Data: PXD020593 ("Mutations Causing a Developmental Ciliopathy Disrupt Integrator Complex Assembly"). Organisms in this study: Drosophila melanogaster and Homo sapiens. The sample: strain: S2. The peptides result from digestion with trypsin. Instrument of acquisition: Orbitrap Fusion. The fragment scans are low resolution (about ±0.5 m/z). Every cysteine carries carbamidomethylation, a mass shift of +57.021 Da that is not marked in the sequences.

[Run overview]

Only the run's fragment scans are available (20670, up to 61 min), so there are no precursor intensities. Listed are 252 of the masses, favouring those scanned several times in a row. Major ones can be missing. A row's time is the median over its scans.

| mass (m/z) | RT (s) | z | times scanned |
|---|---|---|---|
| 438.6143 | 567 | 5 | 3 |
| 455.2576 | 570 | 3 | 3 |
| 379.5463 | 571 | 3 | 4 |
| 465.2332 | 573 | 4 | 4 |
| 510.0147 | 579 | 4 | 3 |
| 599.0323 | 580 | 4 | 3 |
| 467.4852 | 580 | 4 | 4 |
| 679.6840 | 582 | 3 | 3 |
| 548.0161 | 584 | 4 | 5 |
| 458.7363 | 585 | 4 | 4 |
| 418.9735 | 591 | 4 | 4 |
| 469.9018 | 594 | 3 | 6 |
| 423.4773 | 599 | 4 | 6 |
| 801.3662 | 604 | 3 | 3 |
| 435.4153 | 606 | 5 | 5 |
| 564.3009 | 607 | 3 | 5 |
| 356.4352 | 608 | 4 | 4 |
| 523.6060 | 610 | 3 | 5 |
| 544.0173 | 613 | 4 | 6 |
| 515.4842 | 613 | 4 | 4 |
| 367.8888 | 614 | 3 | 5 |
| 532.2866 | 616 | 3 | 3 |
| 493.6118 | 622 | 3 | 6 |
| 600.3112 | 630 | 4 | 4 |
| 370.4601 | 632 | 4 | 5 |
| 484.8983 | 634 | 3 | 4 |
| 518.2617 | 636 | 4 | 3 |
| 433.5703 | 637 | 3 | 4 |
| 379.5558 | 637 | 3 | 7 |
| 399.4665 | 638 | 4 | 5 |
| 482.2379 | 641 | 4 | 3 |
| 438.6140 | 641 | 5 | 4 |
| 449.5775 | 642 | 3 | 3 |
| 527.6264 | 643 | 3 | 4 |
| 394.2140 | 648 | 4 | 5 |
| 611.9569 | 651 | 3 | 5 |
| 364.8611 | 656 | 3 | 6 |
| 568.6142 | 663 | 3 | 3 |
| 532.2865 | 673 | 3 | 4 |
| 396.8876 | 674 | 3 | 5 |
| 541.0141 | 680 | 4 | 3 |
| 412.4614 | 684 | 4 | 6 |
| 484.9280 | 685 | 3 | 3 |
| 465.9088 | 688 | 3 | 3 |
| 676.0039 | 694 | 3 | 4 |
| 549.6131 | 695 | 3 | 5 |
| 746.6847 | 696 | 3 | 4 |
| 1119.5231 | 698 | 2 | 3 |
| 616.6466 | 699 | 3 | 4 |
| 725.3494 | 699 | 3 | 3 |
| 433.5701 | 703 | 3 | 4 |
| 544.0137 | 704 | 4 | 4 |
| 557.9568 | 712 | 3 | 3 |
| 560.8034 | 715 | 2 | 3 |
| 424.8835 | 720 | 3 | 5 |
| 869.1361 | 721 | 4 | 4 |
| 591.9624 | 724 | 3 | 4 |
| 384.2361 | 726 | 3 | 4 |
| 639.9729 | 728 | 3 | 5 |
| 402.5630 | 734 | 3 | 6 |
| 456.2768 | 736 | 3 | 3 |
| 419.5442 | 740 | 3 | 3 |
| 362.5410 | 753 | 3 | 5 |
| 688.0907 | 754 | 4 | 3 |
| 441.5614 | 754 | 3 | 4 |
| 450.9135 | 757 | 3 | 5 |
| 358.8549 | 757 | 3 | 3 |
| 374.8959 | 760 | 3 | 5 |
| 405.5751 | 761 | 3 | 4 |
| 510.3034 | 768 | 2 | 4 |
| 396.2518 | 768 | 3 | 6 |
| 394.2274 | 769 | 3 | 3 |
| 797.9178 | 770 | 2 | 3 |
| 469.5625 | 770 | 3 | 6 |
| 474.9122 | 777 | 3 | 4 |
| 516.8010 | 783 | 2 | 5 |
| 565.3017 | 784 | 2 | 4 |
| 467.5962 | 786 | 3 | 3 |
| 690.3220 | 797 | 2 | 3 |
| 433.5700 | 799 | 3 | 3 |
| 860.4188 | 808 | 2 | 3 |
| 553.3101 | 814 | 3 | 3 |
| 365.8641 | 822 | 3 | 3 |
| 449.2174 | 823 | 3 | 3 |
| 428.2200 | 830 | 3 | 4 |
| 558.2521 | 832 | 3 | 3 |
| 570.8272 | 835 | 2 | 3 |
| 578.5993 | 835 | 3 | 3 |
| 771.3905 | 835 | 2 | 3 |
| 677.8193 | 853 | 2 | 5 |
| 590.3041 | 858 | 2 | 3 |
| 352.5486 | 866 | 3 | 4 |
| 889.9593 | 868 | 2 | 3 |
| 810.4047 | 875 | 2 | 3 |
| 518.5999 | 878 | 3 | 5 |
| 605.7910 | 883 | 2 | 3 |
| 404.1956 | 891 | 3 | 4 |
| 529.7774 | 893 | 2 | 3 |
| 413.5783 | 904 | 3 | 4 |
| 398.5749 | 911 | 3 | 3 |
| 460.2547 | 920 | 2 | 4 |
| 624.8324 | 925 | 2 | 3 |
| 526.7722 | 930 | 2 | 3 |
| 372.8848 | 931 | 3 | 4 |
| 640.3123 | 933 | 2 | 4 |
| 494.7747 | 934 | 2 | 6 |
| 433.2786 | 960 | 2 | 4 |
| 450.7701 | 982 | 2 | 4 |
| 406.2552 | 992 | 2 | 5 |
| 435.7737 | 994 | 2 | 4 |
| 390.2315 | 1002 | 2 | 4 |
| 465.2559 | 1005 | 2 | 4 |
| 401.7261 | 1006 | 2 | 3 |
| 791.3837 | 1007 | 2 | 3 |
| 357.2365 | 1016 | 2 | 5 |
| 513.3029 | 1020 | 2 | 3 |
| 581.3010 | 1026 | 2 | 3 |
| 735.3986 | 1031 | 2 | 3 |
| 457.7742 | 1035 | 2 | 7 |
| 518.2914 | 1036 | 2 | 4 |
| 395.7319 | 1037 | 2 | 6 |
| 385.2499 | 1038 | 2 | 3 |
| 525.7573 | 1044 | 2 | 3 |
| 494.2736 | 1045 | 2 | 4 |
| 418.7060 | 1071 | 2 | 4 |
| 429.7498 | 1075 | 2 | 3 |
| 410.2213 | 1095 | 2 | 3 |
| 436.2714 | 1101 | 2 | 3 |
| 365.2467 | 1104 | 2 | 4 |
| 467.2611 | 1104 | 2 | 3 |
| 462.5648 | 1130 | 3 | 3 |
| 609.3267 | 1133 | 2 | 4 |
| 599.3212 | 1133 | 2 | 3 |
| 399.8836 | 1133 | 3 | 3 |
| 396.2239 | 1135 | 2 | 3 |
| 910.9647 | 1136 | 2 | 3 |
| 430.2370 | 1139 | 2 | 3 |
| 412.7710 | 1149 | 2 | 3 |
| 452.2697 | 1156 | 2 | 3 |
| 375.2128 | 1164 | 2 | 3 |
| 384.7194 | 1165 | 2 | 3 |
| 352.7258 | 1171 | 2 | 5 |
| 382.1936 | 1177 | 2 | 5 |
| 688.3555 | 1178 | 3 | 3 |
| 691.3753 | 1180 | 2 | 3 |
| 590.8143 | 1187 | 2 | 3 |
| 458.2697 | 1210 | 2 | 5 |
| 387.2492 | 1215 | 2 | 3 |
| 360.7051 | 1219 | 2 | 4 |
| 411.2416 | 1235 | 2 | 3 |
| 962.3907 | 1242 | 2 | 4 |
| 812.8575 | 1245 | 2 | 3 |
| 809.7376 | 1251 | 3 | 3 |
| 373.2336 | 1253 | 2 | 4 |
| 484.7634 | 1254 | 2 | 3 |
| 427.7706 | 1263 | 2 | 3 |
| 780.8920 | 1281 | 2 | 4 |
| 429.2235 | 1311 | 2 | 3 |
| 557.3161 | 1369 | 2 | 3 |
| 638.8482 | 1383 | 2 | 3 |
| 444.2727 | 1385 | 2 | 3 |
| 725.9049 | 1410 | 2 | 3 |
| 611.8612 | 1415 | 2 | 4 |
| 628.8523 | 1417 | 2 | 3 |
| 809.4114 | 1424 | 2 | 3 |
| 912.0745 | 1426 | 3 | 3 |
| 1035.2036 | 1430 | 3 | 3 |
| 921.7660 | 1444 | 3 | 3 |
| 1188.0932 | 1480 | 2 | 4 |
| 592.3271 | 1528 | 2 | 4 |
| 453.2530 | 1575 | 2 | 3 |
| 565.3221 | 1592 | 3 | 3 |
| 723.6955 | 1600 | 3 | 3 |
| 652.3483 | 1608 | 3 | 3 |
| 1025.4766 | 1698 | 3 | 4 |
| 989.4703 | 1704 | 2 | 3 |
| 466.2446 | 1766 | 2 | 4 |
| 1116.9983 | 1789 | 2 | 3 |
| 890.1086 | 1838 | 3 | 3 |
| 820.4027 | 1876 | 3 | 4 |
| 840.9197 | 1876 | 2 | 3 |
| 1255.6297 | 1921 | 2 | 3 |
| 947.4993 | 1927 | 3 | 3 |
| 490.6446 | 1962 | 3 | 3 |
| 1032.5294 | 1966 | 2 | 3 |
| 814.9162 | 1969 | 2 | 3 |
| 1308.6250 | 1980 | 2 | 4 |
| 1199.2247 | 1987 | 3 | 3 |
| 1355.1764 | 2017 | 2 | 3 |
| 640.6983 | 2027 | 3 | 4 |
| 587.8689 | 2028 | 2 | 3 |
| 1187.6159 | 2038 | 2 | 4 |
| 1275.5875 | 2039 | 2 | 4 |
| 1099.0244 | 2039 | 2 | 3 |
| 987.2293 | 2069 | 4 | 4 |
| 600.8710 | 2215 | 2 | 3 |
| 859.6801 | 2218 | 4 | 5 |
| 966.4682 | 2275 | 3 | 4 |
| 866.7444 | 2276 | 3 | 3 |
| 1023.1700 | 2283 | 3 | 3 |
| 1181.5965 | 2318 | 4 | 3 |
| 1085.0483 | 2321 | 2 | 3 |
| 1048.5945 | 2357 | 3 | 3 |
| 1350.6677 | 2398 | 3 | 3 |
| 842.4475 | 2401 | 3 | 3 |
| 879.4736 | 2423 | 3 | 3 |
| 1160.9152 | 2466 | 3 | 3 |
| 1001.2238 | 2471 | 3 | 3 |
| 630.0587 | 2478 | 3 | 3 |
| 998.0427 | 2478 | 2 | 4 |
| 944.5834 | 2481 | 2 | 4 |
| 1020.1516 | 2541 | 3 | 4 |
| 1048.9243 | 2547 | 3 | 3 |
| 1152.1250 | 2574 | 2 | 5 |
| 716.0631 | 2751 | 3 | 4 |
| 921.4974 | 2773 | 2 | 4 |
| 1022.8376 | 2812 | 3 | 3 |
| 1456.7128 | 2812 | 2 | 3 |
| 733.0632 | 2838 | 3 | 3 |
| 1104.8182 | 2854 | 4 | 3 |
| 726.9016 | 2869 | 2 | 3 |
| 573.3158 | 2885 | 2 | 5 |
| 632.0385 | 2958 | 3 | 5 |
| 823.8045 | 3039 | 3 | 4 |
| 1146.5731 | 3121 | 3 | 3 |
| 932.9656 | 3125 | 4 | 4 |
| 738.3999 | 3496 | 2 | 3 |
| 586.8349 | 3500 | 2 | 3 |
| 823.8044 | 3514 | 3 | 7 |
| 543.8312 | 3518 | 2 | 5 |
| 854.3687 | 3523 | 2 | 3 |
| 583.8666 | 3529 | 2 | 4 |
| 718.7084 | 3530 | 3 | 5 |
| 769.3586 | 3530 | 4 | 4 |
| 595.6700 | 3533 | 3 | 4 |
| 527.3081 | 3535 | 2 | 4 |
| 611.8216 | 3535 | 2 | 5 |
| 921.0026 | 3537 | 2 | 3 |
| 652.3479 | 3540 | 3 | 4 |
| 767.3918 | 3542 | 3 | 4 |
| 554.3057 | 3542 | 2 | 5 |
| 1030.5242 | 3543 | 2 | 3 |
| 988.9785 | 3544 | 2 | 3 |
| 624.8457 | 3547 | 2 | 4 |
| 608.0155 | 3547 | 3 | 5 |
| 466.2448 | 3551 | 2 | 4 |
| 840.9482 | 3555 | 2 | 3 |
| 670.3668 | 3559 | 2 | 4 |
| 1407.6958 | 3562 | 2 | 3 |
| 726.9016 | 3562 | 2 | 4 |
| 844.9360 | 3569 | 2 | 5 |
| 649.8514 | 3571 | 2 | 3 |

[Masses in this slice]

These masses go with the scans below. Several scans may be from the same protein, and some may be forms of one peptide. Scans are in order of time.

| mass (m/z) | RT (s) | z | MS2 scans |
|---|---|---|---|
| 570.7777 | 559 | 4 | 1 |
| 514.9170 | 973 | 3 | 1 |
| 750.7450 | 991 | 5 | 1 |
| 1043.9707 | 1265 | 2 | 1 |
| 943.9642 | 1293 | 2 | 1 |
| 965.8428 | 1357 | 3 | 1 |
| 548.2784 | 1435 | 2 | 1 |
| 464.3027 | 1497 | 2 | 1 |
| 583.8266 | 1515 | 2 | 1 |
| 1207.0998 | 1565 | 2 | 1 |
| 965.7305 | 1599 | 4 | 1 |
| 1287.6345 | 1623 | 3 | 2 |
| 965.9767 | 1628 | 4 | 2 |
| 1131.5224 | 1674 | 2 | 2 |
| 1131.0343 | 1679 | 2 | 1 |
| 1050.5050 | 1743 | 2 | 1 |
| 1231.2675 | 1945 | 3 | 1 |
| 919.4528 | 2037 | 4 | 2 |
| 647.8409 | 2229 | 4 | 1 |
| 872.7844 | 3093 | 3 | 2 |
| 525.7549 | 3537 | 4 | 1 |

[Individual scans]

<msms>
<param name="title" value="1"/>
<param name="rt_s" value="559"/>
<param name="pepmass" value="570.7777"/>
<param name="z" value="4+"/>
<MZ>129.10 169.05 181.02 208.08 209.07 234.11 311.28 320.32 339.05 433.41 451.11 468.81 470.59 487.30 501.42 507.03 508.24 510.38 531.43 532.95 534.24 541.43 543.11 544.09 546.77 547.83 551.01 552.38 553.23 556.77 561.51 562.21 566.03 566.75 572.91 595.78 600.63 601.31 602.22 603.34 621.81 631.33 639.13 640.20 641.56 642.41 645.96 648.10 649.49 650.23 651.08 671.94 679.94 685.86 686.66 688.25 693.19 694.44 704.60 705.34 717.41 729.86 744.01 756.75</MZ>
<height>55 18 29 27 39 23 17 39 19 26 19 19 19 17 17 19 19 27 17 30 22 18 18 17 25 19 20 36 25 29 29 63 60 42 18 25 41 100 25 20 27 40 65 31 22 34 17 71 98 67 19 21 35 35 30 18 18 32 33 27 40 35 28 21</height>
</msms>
Hits:
* QPIGTDGVHDRDNVHPGNHSK | confident
From: ATP-dependent RNA helicase Ddx1 (Ddx1, Q9VNV3)
Peak annotations:
y2	234.11
y6	639.13
y6^2+	320.32
y12^2+	688.25
y13^2+	756.75
y18^3+	648.10
y19^3+	685.86
b3	339.05
y1-H2O	129.10
b2-H2O	208.08
b14-H2O^2+	744.01
y6 isotope	640.20

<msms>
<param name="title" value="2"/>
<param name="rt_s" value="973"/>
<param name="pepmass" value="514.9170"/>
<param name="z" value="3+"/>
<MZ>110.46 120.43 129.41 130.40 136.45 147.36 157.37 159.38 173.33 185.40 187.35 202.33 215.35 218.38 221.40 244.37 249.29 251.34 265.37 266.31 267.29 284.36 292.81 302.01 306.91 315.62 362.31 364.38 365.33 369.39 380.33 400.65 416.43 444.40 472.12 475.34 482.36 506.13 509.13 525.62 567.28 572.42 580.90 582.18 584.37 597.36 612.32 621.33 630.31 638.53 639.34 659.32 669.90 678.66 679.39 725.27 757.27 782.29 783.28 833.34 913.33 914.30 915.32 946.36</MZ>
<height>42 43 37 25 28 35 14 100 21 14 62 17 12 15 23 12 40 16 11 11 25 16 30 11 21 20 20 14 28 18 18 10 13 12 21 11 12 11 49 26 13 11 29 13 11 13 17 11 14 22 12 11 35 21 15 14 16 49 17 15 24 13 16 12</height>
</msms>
Hits:
* EHLLHMGSASDFAK | confident
From: FI07225p (Ski6, Q9VK19)
Peak annotations:
y1	147.36
y2	218.38
y3	365.33
y5	567.28
y6	638.53
y7	725.27
y8	782.29
b2	267.29
b3	380.33
b2-H2O	249.29
b3-H2O	362.31
b4-H2O	475.34
precursor-H2O^3+	509.13
H immonium	110.46
F immonium	120.43
y8 isotope	783.28

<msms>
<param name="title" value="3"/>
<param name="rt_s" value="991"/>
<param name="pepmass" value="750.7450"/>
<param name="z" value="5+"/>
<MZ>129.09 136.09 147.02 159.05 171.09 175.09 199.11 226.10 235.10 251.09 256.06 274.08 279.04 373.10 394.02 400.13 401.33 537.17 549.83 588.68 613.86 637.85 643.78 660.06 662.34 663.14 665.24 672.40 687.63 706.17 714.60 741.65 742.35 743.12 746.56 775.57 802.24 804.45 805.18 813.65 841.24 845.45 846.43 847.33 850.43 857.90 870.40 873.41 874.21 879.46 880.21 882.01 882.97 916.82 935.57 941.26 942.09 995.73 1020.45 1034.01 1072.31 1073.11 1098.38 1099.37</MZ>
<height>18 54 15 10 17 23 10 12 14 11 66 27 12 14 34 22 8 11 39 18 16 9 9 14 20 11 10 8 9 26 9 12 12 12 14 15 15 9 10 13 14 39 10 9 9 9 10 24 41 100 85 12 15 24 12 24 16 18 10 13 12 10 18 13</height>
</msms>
Hits:
* SSVVYDDYGQPTNHFYLHESSPQPQAHQHPQR | confident
From: Patronin (Patronin, A1ZAU8)
Peak annotations:
y1	175.09
y3	400.13
y4	537.17
y5	665.24
y6	802.24
y7	873.41
y9	1098.38
y9^2+	549.83
y10^2+	613.86
y11^2+	662.34
y17^2+	1020.45
y22^3+	879.46
y25^3+	995.73
b3	274.08
b4	373.10
b3-H2O	256.06
a2	147.02
Y immonium	136.09
y3 isotope	401.33
y9 isotope	1099.37

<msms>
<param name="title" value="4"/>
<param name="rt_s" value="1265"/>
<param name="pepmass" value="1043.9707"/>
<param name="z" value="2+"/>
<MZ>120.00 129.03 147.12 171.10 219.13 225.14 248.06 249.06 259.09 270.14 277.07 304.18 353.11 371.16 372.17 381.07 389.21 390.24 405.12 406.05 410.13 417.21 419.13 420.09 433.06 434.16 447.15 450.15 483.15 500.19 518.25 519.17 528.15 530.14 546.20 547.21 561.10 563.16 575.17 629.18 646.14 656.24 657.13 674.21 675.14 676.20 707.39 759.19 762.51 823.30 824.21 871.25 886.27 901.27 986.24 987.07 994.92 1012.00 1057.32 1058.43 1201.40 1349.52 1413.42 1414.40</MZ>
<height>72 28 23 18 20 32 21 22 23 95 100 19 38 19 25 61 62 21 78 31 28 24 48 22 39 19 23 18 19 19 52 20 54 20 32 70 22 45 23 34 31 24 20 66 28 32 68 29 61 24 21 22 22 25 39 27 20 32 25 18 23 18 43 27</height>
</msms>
Hits:
* LGVFEQPDGSAYM[Oxidation]EQGNTK | confident
From: FI07225p (Ski6, Q9VK19)
Peak annotations:
y1	147.12
y2	248.06
y4	419.13
y5	547.21
y6	676.20
y7	823.30
y8	986.24
y9	1057.32
y11	1201.40
y13	1413.42
y13^2+	707.39
b2	171.10
b3	270.14
b4	417.21
b5	546.20
b6	674.21
b8	886.27
y1-H2O	129.03
y5-NH3	530.14
b5-H2O	528.15
b6-H2O	656.24
F immonium	120.00
b6 isotope	675.14
y8 isotope	987.07
y9 isotope	1058.43
y13 isotope	1414.40

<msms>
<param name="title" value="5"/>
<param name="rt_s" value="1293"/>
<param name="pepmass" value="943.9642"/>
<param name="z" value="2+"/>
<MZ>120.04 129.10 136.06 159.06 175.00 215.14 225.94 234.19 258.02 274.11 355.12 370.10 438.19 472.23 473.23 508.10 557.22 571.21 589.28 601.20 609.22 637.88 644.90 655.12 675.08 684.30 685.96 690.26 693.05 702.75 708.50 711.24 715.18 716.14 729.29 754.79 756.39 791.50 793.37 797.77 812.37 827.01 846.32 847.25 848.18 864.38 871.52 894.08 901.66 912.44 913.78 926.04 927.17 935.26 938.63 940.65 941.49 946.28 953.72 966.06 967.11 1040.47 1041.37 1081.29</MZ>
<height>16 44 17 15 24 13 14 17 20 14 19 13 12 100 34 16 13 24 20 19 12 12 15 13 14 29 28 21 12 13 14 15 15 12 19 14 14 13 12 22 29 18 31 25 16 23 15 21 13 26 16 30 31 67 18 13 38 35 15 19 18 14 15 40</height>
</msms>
Hits:
* TGSGYEDHVEQLVPTVR | confident
From: ATP-dependent RNA helicase Ddx1 (Ddx1, Q9VNV3)
Peak annotations:
y1	175.00
y2	274.11
y4	472.23
y5	571.21
y6	684.30
y7	812.37
y8	941.49
y9	1040.47
y10^2+	589.28
y12^2+	711.24
b2	159.06
b9	946.28
a5	438.19
precursor-H2O^2+	935.26
Y immonium	136.06
y4 isotope	473.23

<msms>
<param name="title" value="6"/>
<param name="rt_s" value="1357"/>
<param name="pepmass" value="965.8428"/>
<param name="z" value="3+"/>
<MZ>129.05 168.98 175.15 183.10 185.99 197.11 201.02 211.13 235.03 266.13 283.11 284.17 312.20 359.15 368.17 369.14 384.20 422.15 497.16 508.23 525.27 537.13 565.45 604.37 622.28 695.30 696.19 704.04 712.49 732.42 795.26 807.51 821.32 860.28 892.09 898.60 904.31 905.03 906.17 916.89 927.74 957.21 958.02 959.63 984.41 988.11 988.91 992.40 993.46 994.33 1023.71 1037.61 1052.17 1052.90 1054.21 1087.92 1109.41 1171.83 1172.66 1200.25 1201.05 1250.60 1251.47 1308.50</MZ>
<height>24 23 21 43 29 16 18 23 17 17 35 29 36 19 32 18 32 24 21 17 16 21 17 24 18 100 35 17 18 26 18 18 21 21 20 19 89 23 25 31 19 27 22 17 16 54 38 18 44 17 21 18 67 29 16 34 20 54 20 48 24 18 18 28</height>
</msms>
Hits:
* ANPITGPAAGAPSAKPAPNAPQAIIMEPSR | confident
From: ATP-dependent RNA helicase Ddx1 (Ddx1, Q9VNV3)
Peak annotations:
y1	175.15
y3	359.15
y6	732.42
y13^2+	712.49
y16^2+	860.28
y19^2+	988.11
y20^2+	1023.71
y21^2+	1052.17
y22^2+	1087.92
y24^2+	1171.83
y25^2+	1200.25
y26^2+	1250.60
y28^3+	904.31
b2	185.99
b3	283.11
b5	497.16
b2-NH3	168.98
b3-NH3	266.13

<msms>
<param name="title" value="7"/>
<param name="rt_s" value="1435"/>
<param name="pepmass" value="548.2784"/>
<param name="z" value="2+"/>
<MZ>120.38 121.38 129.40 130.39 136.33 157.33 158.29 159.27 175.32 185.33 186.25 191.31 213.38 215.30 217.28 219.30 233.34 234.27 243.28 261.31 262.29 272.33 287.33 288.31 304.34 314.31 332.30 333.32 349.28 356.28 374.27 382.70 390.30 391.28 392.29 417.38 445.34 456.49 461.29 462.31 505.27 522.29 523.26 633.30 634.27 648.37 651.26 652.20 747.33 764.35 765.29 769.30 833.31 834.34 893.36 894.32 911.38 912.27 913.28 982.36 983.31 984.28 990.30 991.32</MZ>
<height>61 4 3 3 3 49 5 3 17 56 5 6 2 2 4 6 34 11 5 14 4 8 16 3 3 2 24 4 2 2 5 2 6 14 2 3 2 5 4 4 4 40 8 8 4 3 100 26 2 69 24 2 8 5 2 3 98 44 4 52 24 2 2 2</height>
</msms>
Hits:
* IAFLEMSER | confident
From: FI07225p (Ski6, Q9VK19)
Peak annotations:
y1	175.32
y3	391.28
y4	522.29
y5	651.26
y6	764.35
y7	911.38
y8	982.36
b2	185.33
b3	332.30
b4	445.34
y2-NH3	287.33
y4-NH3	505.27
y5-H2O	633.30
y6-NH3	747.33
b3-H2O	314.31
a2	157.33
a4	417.38
F immonium	120.38
y3 isotope	392.29
y4 isotope	523.26
y5 isotope	652.20
y6 isotope	765.29
y7 isotope	912.27
y8 isotope	983.31

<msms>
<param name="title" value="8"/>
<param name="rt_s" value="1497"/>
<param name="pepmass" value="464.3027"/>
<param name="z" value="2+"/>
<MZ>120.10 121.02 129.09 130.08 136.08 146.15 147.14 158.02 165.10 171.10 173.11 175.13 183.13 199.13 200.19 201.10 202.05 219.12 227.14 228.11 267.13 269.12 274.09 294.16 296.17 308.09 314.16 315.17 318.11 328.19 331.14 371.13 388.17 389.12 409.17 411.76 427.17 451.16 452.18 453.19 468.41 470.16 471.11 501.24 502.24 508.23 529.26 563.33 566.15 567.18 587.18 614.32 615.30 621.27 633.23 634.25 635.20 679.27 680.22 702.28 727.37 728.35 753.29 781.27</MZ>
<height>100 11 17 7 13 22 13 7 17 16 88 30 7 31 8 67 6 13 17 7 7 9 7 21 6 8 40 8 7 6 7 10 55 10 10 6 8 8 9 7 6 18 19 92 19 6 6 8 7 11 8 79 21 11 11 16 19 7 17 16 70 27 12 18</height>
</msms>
Hits:
* SLLLIGGVR | confident
From: ATP-dependent RNA helicase Ddx1 (Ddx1, Q9VNV3)
Peak annotations:
y1	175.13
y2	274.09
y3	331.14
y4	388.17
y5	501.24
y6	614.32
y7	727.37
b2	201.10
b3	314.16
b4	427.17
b8	753.29
y1-NH3	158.02
y4-NH3	371.13
b2-H2O	183.13
b3-H2O	296.17
b4-H2O	409.17
a2	173.11
y4 isotope	389.12
y5 isotope	502.24
y6 isotope	615.30
y7 isotope	728.35

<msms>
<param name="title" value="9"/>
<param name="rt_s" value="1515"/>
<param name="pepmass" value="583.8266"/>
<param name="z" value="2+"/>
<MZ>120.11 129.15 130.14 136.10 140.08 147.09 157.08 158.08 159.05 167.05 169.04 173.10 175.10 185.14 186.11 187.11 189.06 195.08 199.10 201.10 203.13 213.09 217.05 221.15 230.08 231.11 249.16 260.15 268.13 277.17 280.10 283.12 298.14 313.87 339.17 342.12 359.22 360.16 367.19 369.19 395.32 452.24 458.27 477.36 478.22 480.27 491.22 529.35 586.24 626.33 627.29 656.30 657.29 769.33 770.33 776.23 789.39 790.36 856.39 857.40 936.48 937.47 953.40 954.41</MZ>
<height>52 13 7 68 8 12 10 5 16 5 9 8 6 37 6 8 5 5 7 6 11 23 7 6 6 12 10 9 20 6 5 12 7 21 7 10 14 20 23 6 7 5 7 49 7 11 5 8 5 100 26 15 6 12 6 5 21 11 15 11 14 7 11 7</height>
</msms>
Hits:
* ETFYPAVVLK | confident
From: ATP-dependent RNA helicase Ddx1 (Ddx1, Q9VNV3)
Peak annotations:
y1	147.09
y2	260.15
y3	359.22
y4	458.27
y5	529.35
y6	626.33
y6^2+	313.87
y7	789.39
y7^2+	395.32
y8	936.48
b2	231.11
y3-NH3	342.12
b2-H2O	213.09
b3-H2O	360.16
a2	203.13
F immonium	120.11
Y immonium	136.10
y6 isotope	627.29
y8 isotope	937.47

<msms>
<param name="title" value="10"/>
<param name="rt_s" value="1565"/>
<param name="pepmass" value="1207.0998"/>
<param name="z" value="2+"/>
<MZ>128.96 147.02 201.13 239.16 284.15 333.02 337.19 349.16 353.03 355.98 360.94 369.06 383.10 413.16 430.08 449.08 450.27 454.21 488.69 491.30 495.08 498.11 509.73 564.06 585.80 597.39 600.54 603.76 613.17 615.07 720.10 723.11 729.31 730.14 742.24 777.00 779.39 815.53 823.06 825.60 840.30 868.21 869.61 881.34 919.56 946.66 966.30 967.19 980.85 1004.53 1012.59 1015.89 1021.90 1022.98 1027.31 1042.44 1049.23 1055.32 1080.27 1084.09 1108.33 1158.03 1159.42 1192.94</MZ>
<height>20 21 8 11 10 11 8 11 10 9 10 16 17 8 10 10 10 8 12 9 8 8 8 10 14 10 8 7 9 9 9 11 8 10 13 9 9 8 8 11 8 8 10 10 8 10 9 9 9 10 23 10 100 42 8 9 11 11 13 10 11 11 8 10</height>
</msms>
Hits: unidentified

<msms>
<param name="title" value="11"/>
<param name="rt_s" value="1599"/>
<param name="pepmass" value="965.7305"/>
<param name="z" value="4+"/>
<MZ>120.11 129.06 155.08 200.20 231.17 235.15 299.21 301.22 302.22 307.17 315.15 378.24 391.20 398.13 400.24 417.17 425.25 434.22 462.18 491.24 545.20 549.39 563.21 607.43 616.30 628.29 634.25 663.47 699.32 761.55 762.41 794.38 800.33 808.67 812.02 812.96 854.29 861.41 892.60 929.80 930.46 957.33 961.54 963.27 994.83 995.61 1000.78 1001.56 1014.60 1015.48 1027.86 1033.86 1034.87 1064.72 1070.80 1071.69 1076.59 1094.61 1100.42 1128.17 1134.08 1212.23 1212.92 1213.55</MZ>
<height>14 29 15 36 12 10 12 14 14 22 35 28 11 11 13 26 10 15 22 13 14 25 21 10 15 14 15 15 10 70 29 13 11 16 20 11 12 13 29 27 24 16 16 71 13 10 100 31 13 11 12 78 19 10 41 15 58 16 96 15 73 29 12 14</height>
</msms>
Hits:
* GAADFTAQVIVLNHPGQIANGYTPVLDCHTAHIACK | confident
From: Elongation factor 1-alpha 1 (eEF1alpha1, P08736) (or a close relative)
Peak annotations:
y2	307.17
y3	378.24
y4	491.24
y5	628.29
y6	699.32
y7	800.33
y9^2+	549.39
y11^2+	663.47
y13^2+	761.55
y14^2+	812.02
y18^2+	1014.60
y19^2+	1070.80
y22^2+	1212.23
y22^3+	808.67
y26^3+	963.27
y28^3+	1033.86
y29^3+	1076.59
b2	129.06
b3	200.20
b4	315.15
b5	462.18
b6	563.21
b7	634.25
b9	861.41
b6-H2O	545.20
b7-H2O	616.30
a5	434.22
y27^3+ or b20-H2O^2+	1000.78
precursor-H2O^4+	961.54
F immonium	120.11

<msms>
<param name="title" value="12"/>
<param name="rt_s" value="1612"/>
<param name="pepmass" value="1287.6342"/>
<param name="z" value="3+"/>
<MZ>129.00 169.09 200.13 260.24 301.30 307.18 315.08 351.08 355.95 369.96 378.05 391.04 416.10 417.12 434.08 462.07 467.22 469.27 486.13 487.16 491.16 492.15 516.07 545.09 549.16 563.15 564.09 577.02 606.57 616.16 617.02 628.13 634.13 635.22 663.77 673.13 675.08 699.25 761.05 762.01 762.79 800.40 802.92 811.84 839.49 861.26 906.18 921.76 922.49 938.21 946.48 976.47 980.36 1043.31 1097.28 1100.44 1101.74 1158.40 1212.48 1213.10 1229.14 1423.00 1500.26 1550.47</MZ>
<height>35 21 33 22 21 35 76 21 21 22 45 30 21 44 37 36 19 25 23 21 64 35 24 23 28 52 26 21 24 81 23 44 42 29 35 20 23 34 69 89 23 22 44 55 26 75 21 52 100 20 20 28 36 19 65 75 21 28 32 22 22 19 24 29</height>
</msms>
Relative to scan 11, the neutral mass is about 0.99 Da heavier. Recurring here: that scan's y2, y3, y4, y5, y6, y7, y9^2+ and y14^2+.
Hits:
* GAADFTAQVIVLNHPGQIAN[Deamidated]GYTPVLDCHTAHIACK | likely
* GAADFTAQVIVLN[Deamidated]HPGQIANGYTPVLDCHTAHIACK | unlikely
From: Elongation factor 1-alpha 1 (eEF1alpha1, P08736) (or a close relative)
Peak annotations for the first candidate:
y2	307.18
y3	378.05
y4	491.16
y5	628.13
y6	699.25
y7	800.40
y8^2+	469.27
y9	1097.28
y9^2+	549.16
y10^2+	606.57
y14^2+	811.84
y16^2+	921.76
y28^2+	1550.47
y30^3+	1100.44
b4	315.08
b5	462.07
b6	563.15
b7	634.13
b9	861.26
b6-H2O	545.09
b7-H2O	616.16
b2 or y1-H2O	129.00
y10 or y22^2+	1212.48
b6 isotope	564.09
b7-H2O isotope	617.02

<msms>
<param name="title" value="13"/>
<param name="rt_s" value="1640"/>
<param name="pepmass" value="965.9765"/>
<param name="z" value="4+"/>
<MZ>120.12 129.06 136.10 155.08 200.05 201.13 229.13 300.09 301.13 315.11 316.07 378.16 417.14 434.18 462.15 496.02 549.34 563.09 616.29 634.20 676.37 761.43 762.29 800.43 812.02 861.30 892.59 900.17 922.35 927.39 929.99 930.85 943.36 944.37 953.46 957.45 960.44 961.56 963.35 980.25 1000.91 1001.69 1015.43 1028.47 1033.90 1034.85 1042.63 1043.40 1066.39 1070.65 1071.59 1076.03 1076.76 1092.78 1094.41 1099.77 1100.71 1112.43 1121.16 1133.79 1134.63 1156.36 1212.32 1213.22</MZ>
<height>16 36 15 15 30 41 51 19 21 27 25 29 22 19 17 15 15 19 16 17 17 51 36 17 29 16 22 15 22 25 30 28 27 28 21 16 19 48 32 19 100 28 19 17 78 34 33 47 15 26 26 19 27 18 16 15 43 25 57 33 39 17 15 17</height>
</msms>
Relative to scan 11, this peptide measures about 0.98 Da heavier. Shared peaks include scan 11's y3, y7, y9^2+, y13^2+, y14^2+, y26^3+, y28^3+ and y29^3+.
Hits:
* GAADFTAQVIVLNHPGQIAN[Deamidated]GYTPVLDCHTAHIACK | probable
* GAADFTAQVIVLN[Deamidated]HPGQIANGYTPVLDCHTAHIACK | unlikely
From: Elongation factor 1-alpha 1 (eEF1alpha1, P08736) (or a close relative)
Peak annotations for the first candidate:
y3	378.16
y7	800.43
y9^2+	549.34
y13^2+	761.43
y14^2+	812.02
y24^3+	892.59
y26^3+	963.35
y28^3+	1033.90
y29^3+	1076.76
b2	129.06
b3	200.05
b4	315.11
b5	462.15
b6	563.09
b7	634.20
b9	861.30
b7-H2O	616.29
a5	434.18
y27^3+ or b20-H2O^2+	1000.91
precursor-H2O^4+	961.56
F immonium	120.12
Y immonium	136.10

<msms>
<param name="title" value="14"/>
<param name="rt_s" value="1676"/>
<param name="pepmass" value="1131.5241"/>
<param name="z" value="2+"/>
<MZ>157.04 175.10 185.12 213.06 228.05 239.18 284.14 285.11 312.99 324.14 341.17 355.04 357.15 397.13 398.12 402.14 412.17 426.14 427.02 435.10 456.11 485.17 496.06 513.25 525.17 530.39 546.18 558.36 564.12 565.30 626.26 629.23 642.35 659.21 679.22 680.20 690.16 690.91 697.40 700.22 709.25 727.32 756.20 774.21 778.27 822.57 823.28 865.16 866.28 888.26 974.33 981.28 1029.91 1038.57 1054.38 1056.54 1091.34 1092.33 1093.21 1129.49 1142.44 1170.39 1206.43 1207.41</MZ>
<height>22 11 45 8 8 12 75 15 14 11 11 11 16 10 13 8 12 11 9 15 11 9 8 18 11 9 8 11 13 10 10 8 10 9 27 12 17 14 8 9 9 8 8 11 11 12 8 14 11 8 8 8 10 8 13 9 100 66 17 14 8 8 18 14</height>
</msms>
Hits:
* ALVIGADSTN[Deamidated]LDPESVDEMER | probable
From: Patronin (Patronin, A1ZAU8)
Peak annotations:
y1	175.10
y3	435.10
y4	564.12
y5	679.22
y6	778.27
y7	865.16
y9	1091.34
y10	1206.43
b2	185.12
b3	284.14
b4	397.13
b6	525.17
b8	727.32
b11	1056.54
y4-H2O	546.18
b11-H2O	1038.57
a5	426.14
a2 or y1-H2O	157.04
y5 isotope	680.20
y9 isotope	1092.33
y10 isotope	1207.41

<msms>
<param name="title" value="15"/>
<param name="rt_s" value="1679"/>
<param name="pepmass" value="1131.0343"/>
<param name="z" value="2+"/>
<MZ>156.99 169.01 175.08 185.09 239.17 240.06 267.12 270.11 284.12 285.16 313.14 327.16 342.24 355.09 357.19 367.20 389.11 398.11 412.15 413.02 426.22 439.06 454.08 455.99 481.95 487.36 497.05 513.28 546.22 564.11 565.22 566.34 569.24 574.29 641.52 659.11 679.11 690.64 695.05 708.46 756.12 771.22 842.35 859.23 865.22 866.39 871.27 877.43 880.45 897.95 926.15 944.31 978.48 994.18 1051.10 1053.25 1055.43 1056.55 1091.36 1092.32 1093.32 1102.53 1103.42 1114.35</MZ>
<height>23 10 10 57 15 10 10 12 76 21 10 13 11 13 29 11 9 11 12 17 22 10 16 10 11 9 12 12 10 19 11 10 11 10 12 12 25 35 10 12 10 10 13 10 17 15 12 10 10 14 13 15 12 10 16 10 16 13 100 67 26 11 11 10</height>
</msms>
Against scan 14, this peptide measures about 0.98 Da lighter. Recurring here: scan 14's b2, b3, y1, y4, y5, y7 and y9.
Hits:
* ALVIGADSTNLDPESVDEMER | confident
From: Patronin (Patronin, A1ZAU8)
Peak annotations:
y1	175.08
y4	564.11
y5	679.11
y7	865.22
y8	994.18
y9	1091.36
b2	185.09
b3	284.12
b5	454.08
b11	1055.43
a5	426.22
a2 or y1-H2O	156.99
b11 isotope	1056.55
y9 isotope	1092.32

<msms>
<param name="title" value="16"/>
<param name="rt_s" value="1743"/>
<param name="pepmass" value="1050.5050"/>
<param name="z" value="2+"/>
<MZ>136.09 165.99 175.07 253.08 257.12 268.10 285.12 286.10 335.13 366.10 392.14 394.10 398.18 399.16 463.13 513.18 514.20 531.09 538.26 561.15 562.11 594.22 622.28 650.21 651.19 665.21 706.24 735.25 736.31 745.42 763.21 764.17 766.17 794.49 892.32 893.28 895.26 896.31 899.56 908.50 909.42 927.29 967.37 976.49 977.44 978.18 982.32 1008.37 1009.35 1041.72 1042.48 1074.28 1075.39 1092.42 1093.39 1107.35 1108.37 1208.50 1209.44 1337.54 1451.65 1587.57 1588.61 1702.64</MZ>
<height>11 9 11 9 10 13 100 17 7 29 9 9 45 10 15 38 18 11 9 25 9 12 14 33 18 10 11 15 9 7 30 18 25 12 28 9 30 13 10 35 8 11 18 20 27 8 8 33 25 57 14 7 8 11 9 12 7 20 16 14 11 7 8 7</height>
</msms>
Hits:
* FHIDHLETVIETAMAGCR | confident
From: FI07225p (Ski6, Q9VK19)
Peak annotations:
y1	175.07
y2	335.13
y3	392.14
y4	463.13
y5	594.22
y6	665.21
y7	766.17
y8	895.26
y9	1008.37
y10	1107.35
y11	1208.50
y12	1337.54
y14	1587.57
y14^2+	794.49
y15	1702.64
y16^2+	908.50
y17^2+	977.44
b2	285.12
b3	398.18
b4	513.18
b5	650.21
b6	763.21
b7	892.32
b9	1092.42
b6-H2O	745.42
b9-H2O	1074.28
b9-NH3	1075.39
a2	257.12
a5	622.28
a6	735.25
precursor-H2O^2+	1041.72
b3 isotope	399.16
b5 isotope	651.19
b6 isotope	764.17
b7 isotope	893.28
y8 isotope	896.31
y9 isotope	1009.35
b9 isotope	1093.39
y10 isotope	1108.37
y11 isotope	1209.44
y14 isotope	1588.61

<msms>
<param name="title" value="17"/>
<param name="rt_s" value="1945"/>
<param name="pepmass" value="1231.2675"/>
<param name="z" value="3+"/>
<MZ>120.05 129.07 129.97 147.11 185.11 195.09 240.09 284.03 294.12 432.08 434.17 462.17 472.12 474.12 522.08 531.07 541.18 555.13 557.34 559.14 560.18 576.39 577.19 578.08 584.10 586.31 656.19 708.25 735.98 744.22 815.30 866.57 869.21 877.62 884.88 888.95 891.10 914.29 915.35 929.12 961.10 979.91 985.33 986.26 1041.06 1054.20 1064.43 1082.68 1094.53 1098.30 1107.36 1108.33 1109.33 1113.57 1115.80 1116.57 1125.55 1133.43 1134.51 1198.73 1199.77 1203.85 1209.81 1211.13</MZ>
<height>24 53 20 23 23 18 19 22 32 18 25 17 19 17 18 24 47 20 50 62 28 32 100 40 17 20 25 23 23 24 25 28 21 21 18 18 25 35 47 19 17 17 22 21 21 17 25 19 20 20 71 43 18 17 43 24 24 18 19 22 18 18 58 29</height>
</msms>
Hits:
* KIGYNPAAVAFVPISGWHGDNM[Oxidation]LEPSTNMPWFK selected as M+1 | probable
From: Elongation factor 1-alpha 1 (eEF1alpha1, P08736)
Peak annotations:
y1	147.11
y2	294.12
y4	577.19
y5	708.25
y9	1107.36
y19^2+	1125.55
b5	576.39
b7	744.22
b8	815.30
b9	914.29
b10	985.33
b20^2+	1041.06
b21^2+	1098.30
b31^3+	1133.43
y1-H2O	129.07
a4	434.17
y4-H2O or b5-NH3	559.14
b6-NH3 or b19^3+	656.19
F immonium	120.05
y4 isotope	578.08
y9 isotope	1108.33

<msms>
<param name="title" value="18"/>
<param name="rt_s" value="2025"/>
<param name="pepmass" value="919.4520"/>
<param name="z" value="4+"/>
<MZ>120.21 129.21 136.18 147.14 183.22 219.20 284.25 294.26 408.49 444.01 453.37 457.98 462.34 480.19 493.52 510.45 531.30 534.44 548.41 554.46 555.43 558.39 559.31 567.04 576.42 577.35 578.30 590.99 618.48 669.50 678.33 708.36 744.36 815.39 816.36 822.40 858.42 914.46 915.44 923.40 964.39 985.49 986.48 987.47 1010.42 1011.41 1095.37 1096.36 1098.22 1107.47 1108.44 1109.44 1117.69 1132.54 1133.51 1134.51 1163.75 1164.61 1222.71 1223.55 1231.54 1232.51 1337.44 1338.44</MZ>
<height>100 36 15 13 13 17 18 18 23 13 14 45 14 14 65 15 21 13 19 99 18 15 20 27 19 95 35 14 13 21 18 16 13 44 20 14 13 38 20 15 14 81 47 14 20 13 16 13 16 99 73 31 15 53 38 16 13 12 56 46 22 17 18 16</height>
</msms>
Hits:
* KIGYNPAAVAFVPISGWHGDNMLEPSTNMPWFK | confident
From: Elongation factor 1-alpha 1 (eEF1alpha1, P08736)
Peak annotations:
y1	147.14
y2	294.26
y3	480.19
y4	577.35
y5	708.36
y6	822.40
y7	923.40
y8	1010.42
y9	1107.47
y9^2+	554.46
y19^2+	1117.69
y21^2+	1222.71
b7	744.36
b8	815.39
b9	914.46
b9^2+	457.98
b10	985.49
b10^2+	493.52
b11	1132.54
b11^2+	567.04
b12	1231.54
b21^2+	1098.22
b22^2+	1163.75
y7^2+ or b4	462.34
b5-NH3 or y4-H2O	559.31
F immonium	120.21
y4 isotope	578.30
b8 isotope	816.36
b9 isotope	915.44
b10 isotope	986.48
y8 isotope	1011.41
y9 isotope	1108.44
b11 isotope	1133.51
b12 isotope	1232.51

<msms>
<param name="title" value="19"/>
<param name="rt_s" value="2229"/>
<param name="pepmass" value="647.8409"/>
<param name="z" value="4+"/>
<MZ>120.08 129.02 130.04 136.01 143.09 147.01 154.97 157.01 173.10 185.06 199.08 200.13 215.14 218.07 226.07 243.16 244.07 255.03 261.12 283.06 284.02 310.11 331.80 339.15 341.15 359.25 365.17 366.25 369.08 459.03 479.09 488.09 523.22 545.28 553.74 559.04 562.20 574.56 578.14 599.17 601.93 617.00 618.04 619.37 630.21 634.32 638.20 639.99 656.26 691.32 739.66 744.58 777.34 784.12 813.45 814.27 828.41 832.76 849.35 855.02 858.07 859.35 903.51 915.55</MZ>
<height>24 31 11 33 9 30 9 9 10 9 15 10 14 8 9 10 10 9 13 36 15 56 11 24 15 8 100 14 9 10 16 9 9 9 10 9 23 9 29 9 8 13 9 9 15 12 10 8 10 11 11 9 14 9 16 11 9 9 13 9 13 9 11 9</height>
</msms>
Hits:
* ELQNMLQEDELRDAVLLVFANK | confident
From: ADP ribosylation factor 4 (Arf4, P40945)
Peak annotations:
y1	147.01
y2	261.12
y4	479.09
y6	691.32
y8	903.51
y13^2+	744.58
b6^2+	365.17
y1-H2O	129.02
b5-NH3	599.17
a2	215.14
y5 or y15^3+	578.14
F immonium	120.08

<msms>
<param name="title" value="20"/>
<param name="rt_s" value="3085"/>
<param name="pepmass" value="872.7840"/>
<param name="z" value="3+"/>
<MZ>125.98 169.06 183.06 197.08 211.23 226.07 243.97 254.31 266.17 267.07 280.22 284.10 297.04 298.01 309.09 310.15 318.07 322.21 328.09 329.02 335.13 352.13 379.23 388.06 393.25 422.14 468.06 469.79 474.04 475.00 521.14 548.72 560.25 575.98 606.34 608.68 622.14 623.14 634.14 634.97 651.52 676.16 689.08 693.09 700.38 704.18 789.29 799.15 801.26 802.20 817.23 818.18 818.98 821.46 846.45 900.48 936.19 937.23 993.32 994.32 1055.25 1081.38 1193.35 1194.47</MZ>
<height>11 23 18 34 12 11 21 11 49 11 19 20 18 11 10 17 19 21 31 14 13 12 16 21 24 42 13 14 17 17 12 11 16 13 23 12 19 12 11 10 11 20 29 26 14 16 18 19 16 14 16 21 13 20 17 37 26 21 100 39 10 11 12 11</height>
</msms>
Hits: no reliable match

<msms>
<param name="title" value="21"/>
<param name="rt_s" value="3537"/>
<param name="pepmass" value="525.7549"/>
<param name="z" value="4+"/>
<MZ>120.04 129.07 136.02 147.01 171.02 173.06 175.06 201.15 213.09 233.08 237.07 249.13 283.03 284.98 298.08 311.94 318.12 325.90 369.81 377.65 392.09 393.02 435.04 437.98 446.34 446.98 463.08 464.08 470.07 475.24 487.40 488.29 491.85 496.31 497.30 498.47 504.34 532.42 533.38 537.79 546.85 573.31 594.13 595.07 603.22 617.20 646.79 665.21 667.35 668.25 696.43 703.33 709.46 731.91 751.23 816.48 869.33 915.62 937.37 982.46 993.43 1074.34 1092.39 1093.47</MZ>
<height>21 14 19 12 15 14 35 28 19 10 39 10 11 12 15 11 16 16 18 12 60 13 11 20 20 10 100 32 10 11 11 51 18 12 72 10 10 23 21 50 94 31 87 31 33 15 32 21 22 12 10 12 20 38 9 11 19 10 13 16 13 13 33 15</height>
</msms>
Same neutral mass as scan 16, in a different charge state, but 30 min later. Shared peaks include that scan's b2, b9, y1, y3, y4, y5 and y6.
Hits:
* FHIDHLETVIETAMAGCR | confident
From: FI07225p (Ski6, Q9VK19)
Peak annotations:
y1	175.06
y3	392.09
y4	463.08
y5	594.13
y6	665.21
b2	284.98
b8	993.43
b8^2+	497.30
b9	1092.39
b9^2+	546.85
b10^2+	603.22
b9-H2O^2+	537.79
b12-H2O^2+	709.46
F immonium	120.04
y3 isotope	393.02
y4 isotope	464.08
y5 isotope	595.07
b9 isotope	1093.47

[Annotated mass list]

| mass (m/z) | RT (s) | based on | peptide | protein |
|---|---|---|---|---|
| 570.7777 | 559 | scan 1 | QPIGTDGVHDRDNVHPGNHSK | Ddx1 |
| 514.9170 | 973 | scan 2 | EHLLHMGSASDFAK | Ski6 |
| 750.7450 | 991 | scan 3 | SSVVYDDYGQPTNHFYLHESSPQPQAHQHPQR | Patronin |
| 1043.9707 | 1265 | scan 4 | LGVFEQPDGSAYM[Oxidation]EQGNTK | Ski6 |
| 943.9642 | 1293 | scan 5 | TGSGYEDHVEQLVPTVR | Ddx1 |
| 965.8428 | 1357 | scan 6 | ANPITGPAAGAPSAKPAPNAPQAIIMEPSR | Ddx1 |
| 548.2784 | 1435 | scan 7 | IAFLEMSER | Ski6 |
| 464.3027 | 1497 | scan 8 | SLLLIGGVR | Ddx1 |
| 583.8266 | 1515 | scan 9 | ETFYPAVVLK | Ddx1 |
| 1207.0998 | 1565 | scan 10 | unlabelled | - |
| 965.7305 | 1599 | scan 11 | GAADFTAQVIVLNHPGQIANGYTPVLDCHTAHIACK | eEF1alpha1 (or a close relative) |
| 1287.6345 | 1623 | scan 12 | GAADFTAQVIVLNHPGQIAN[Deamidated]GYTPVLDCHTAHIACK (site uncertain) | eEF1alpha1 (or a close relative) |
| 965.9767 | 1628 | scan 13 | GAADFTAQVIVLNHPGQIAN[Deamidated]GYTPVLDCHTAHIACK (site uncertain) | eEF1alpha1 (or a close relative) |
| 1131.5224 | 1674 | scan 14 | ALVIGADSTN[Deamidated]LDPESVDEMER | Patronin |
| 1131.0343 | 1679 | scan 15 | ALVIGADSTNLDPESVDEMER | Patronin |
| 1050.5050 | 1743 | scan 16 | FHIDHLETVIETAMAGCR | Ski6 |
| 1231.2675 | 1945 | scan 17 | KIGYNPAAVAFVPISGWHGDNM[Oxidation]LEPSTNMPWFK selected as M+1 | eEF1alpha1 |
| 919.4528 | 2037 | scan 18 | KIGYNPAAVAFVPISGWHGDNMLEPSTNMPWFK | eEF1alpha1 |
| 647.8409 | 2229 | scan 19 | ELQNMLQEDELRDAVLLVFANK | Arf4 |
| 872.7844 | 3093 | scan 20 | unlabelled | - |
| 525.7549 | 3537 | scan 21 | FHIDHLETVIETAMAGCR | Ski6 |

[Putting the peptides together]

- Scans 1, 5, 6, 8 and 9: 5 peptides of ATP-dependent RNA helicase Ddx1 (Ddx1, Q9VNV3). These scans cover residues 224-233, 267-296, 320-328, 461-481 and 692-708 of its 727 residues.
- Scans 2, 4, 7, 16 and 21: 4 peptides of FI07225p (Ski6, Q9VK19). These scans cover residues 30-48, 193-219 and 231-244 of its 246 residues.
- Scans 3, 14 and 15: 2 peptides of Patronin (Patronin, A1ZAU8). These scans cover residues 810-841 and 1246-1266 of its 1630 residues.
- Scans 11, 12, 13, 17 and 18: 2 peptides of Elongation factor 1-alpha 1 (eEF1alpha1, P08736). These scans cover residues 180-212 and 336-371 of its 463 residues. 1 of the peptides could also come from a close relative.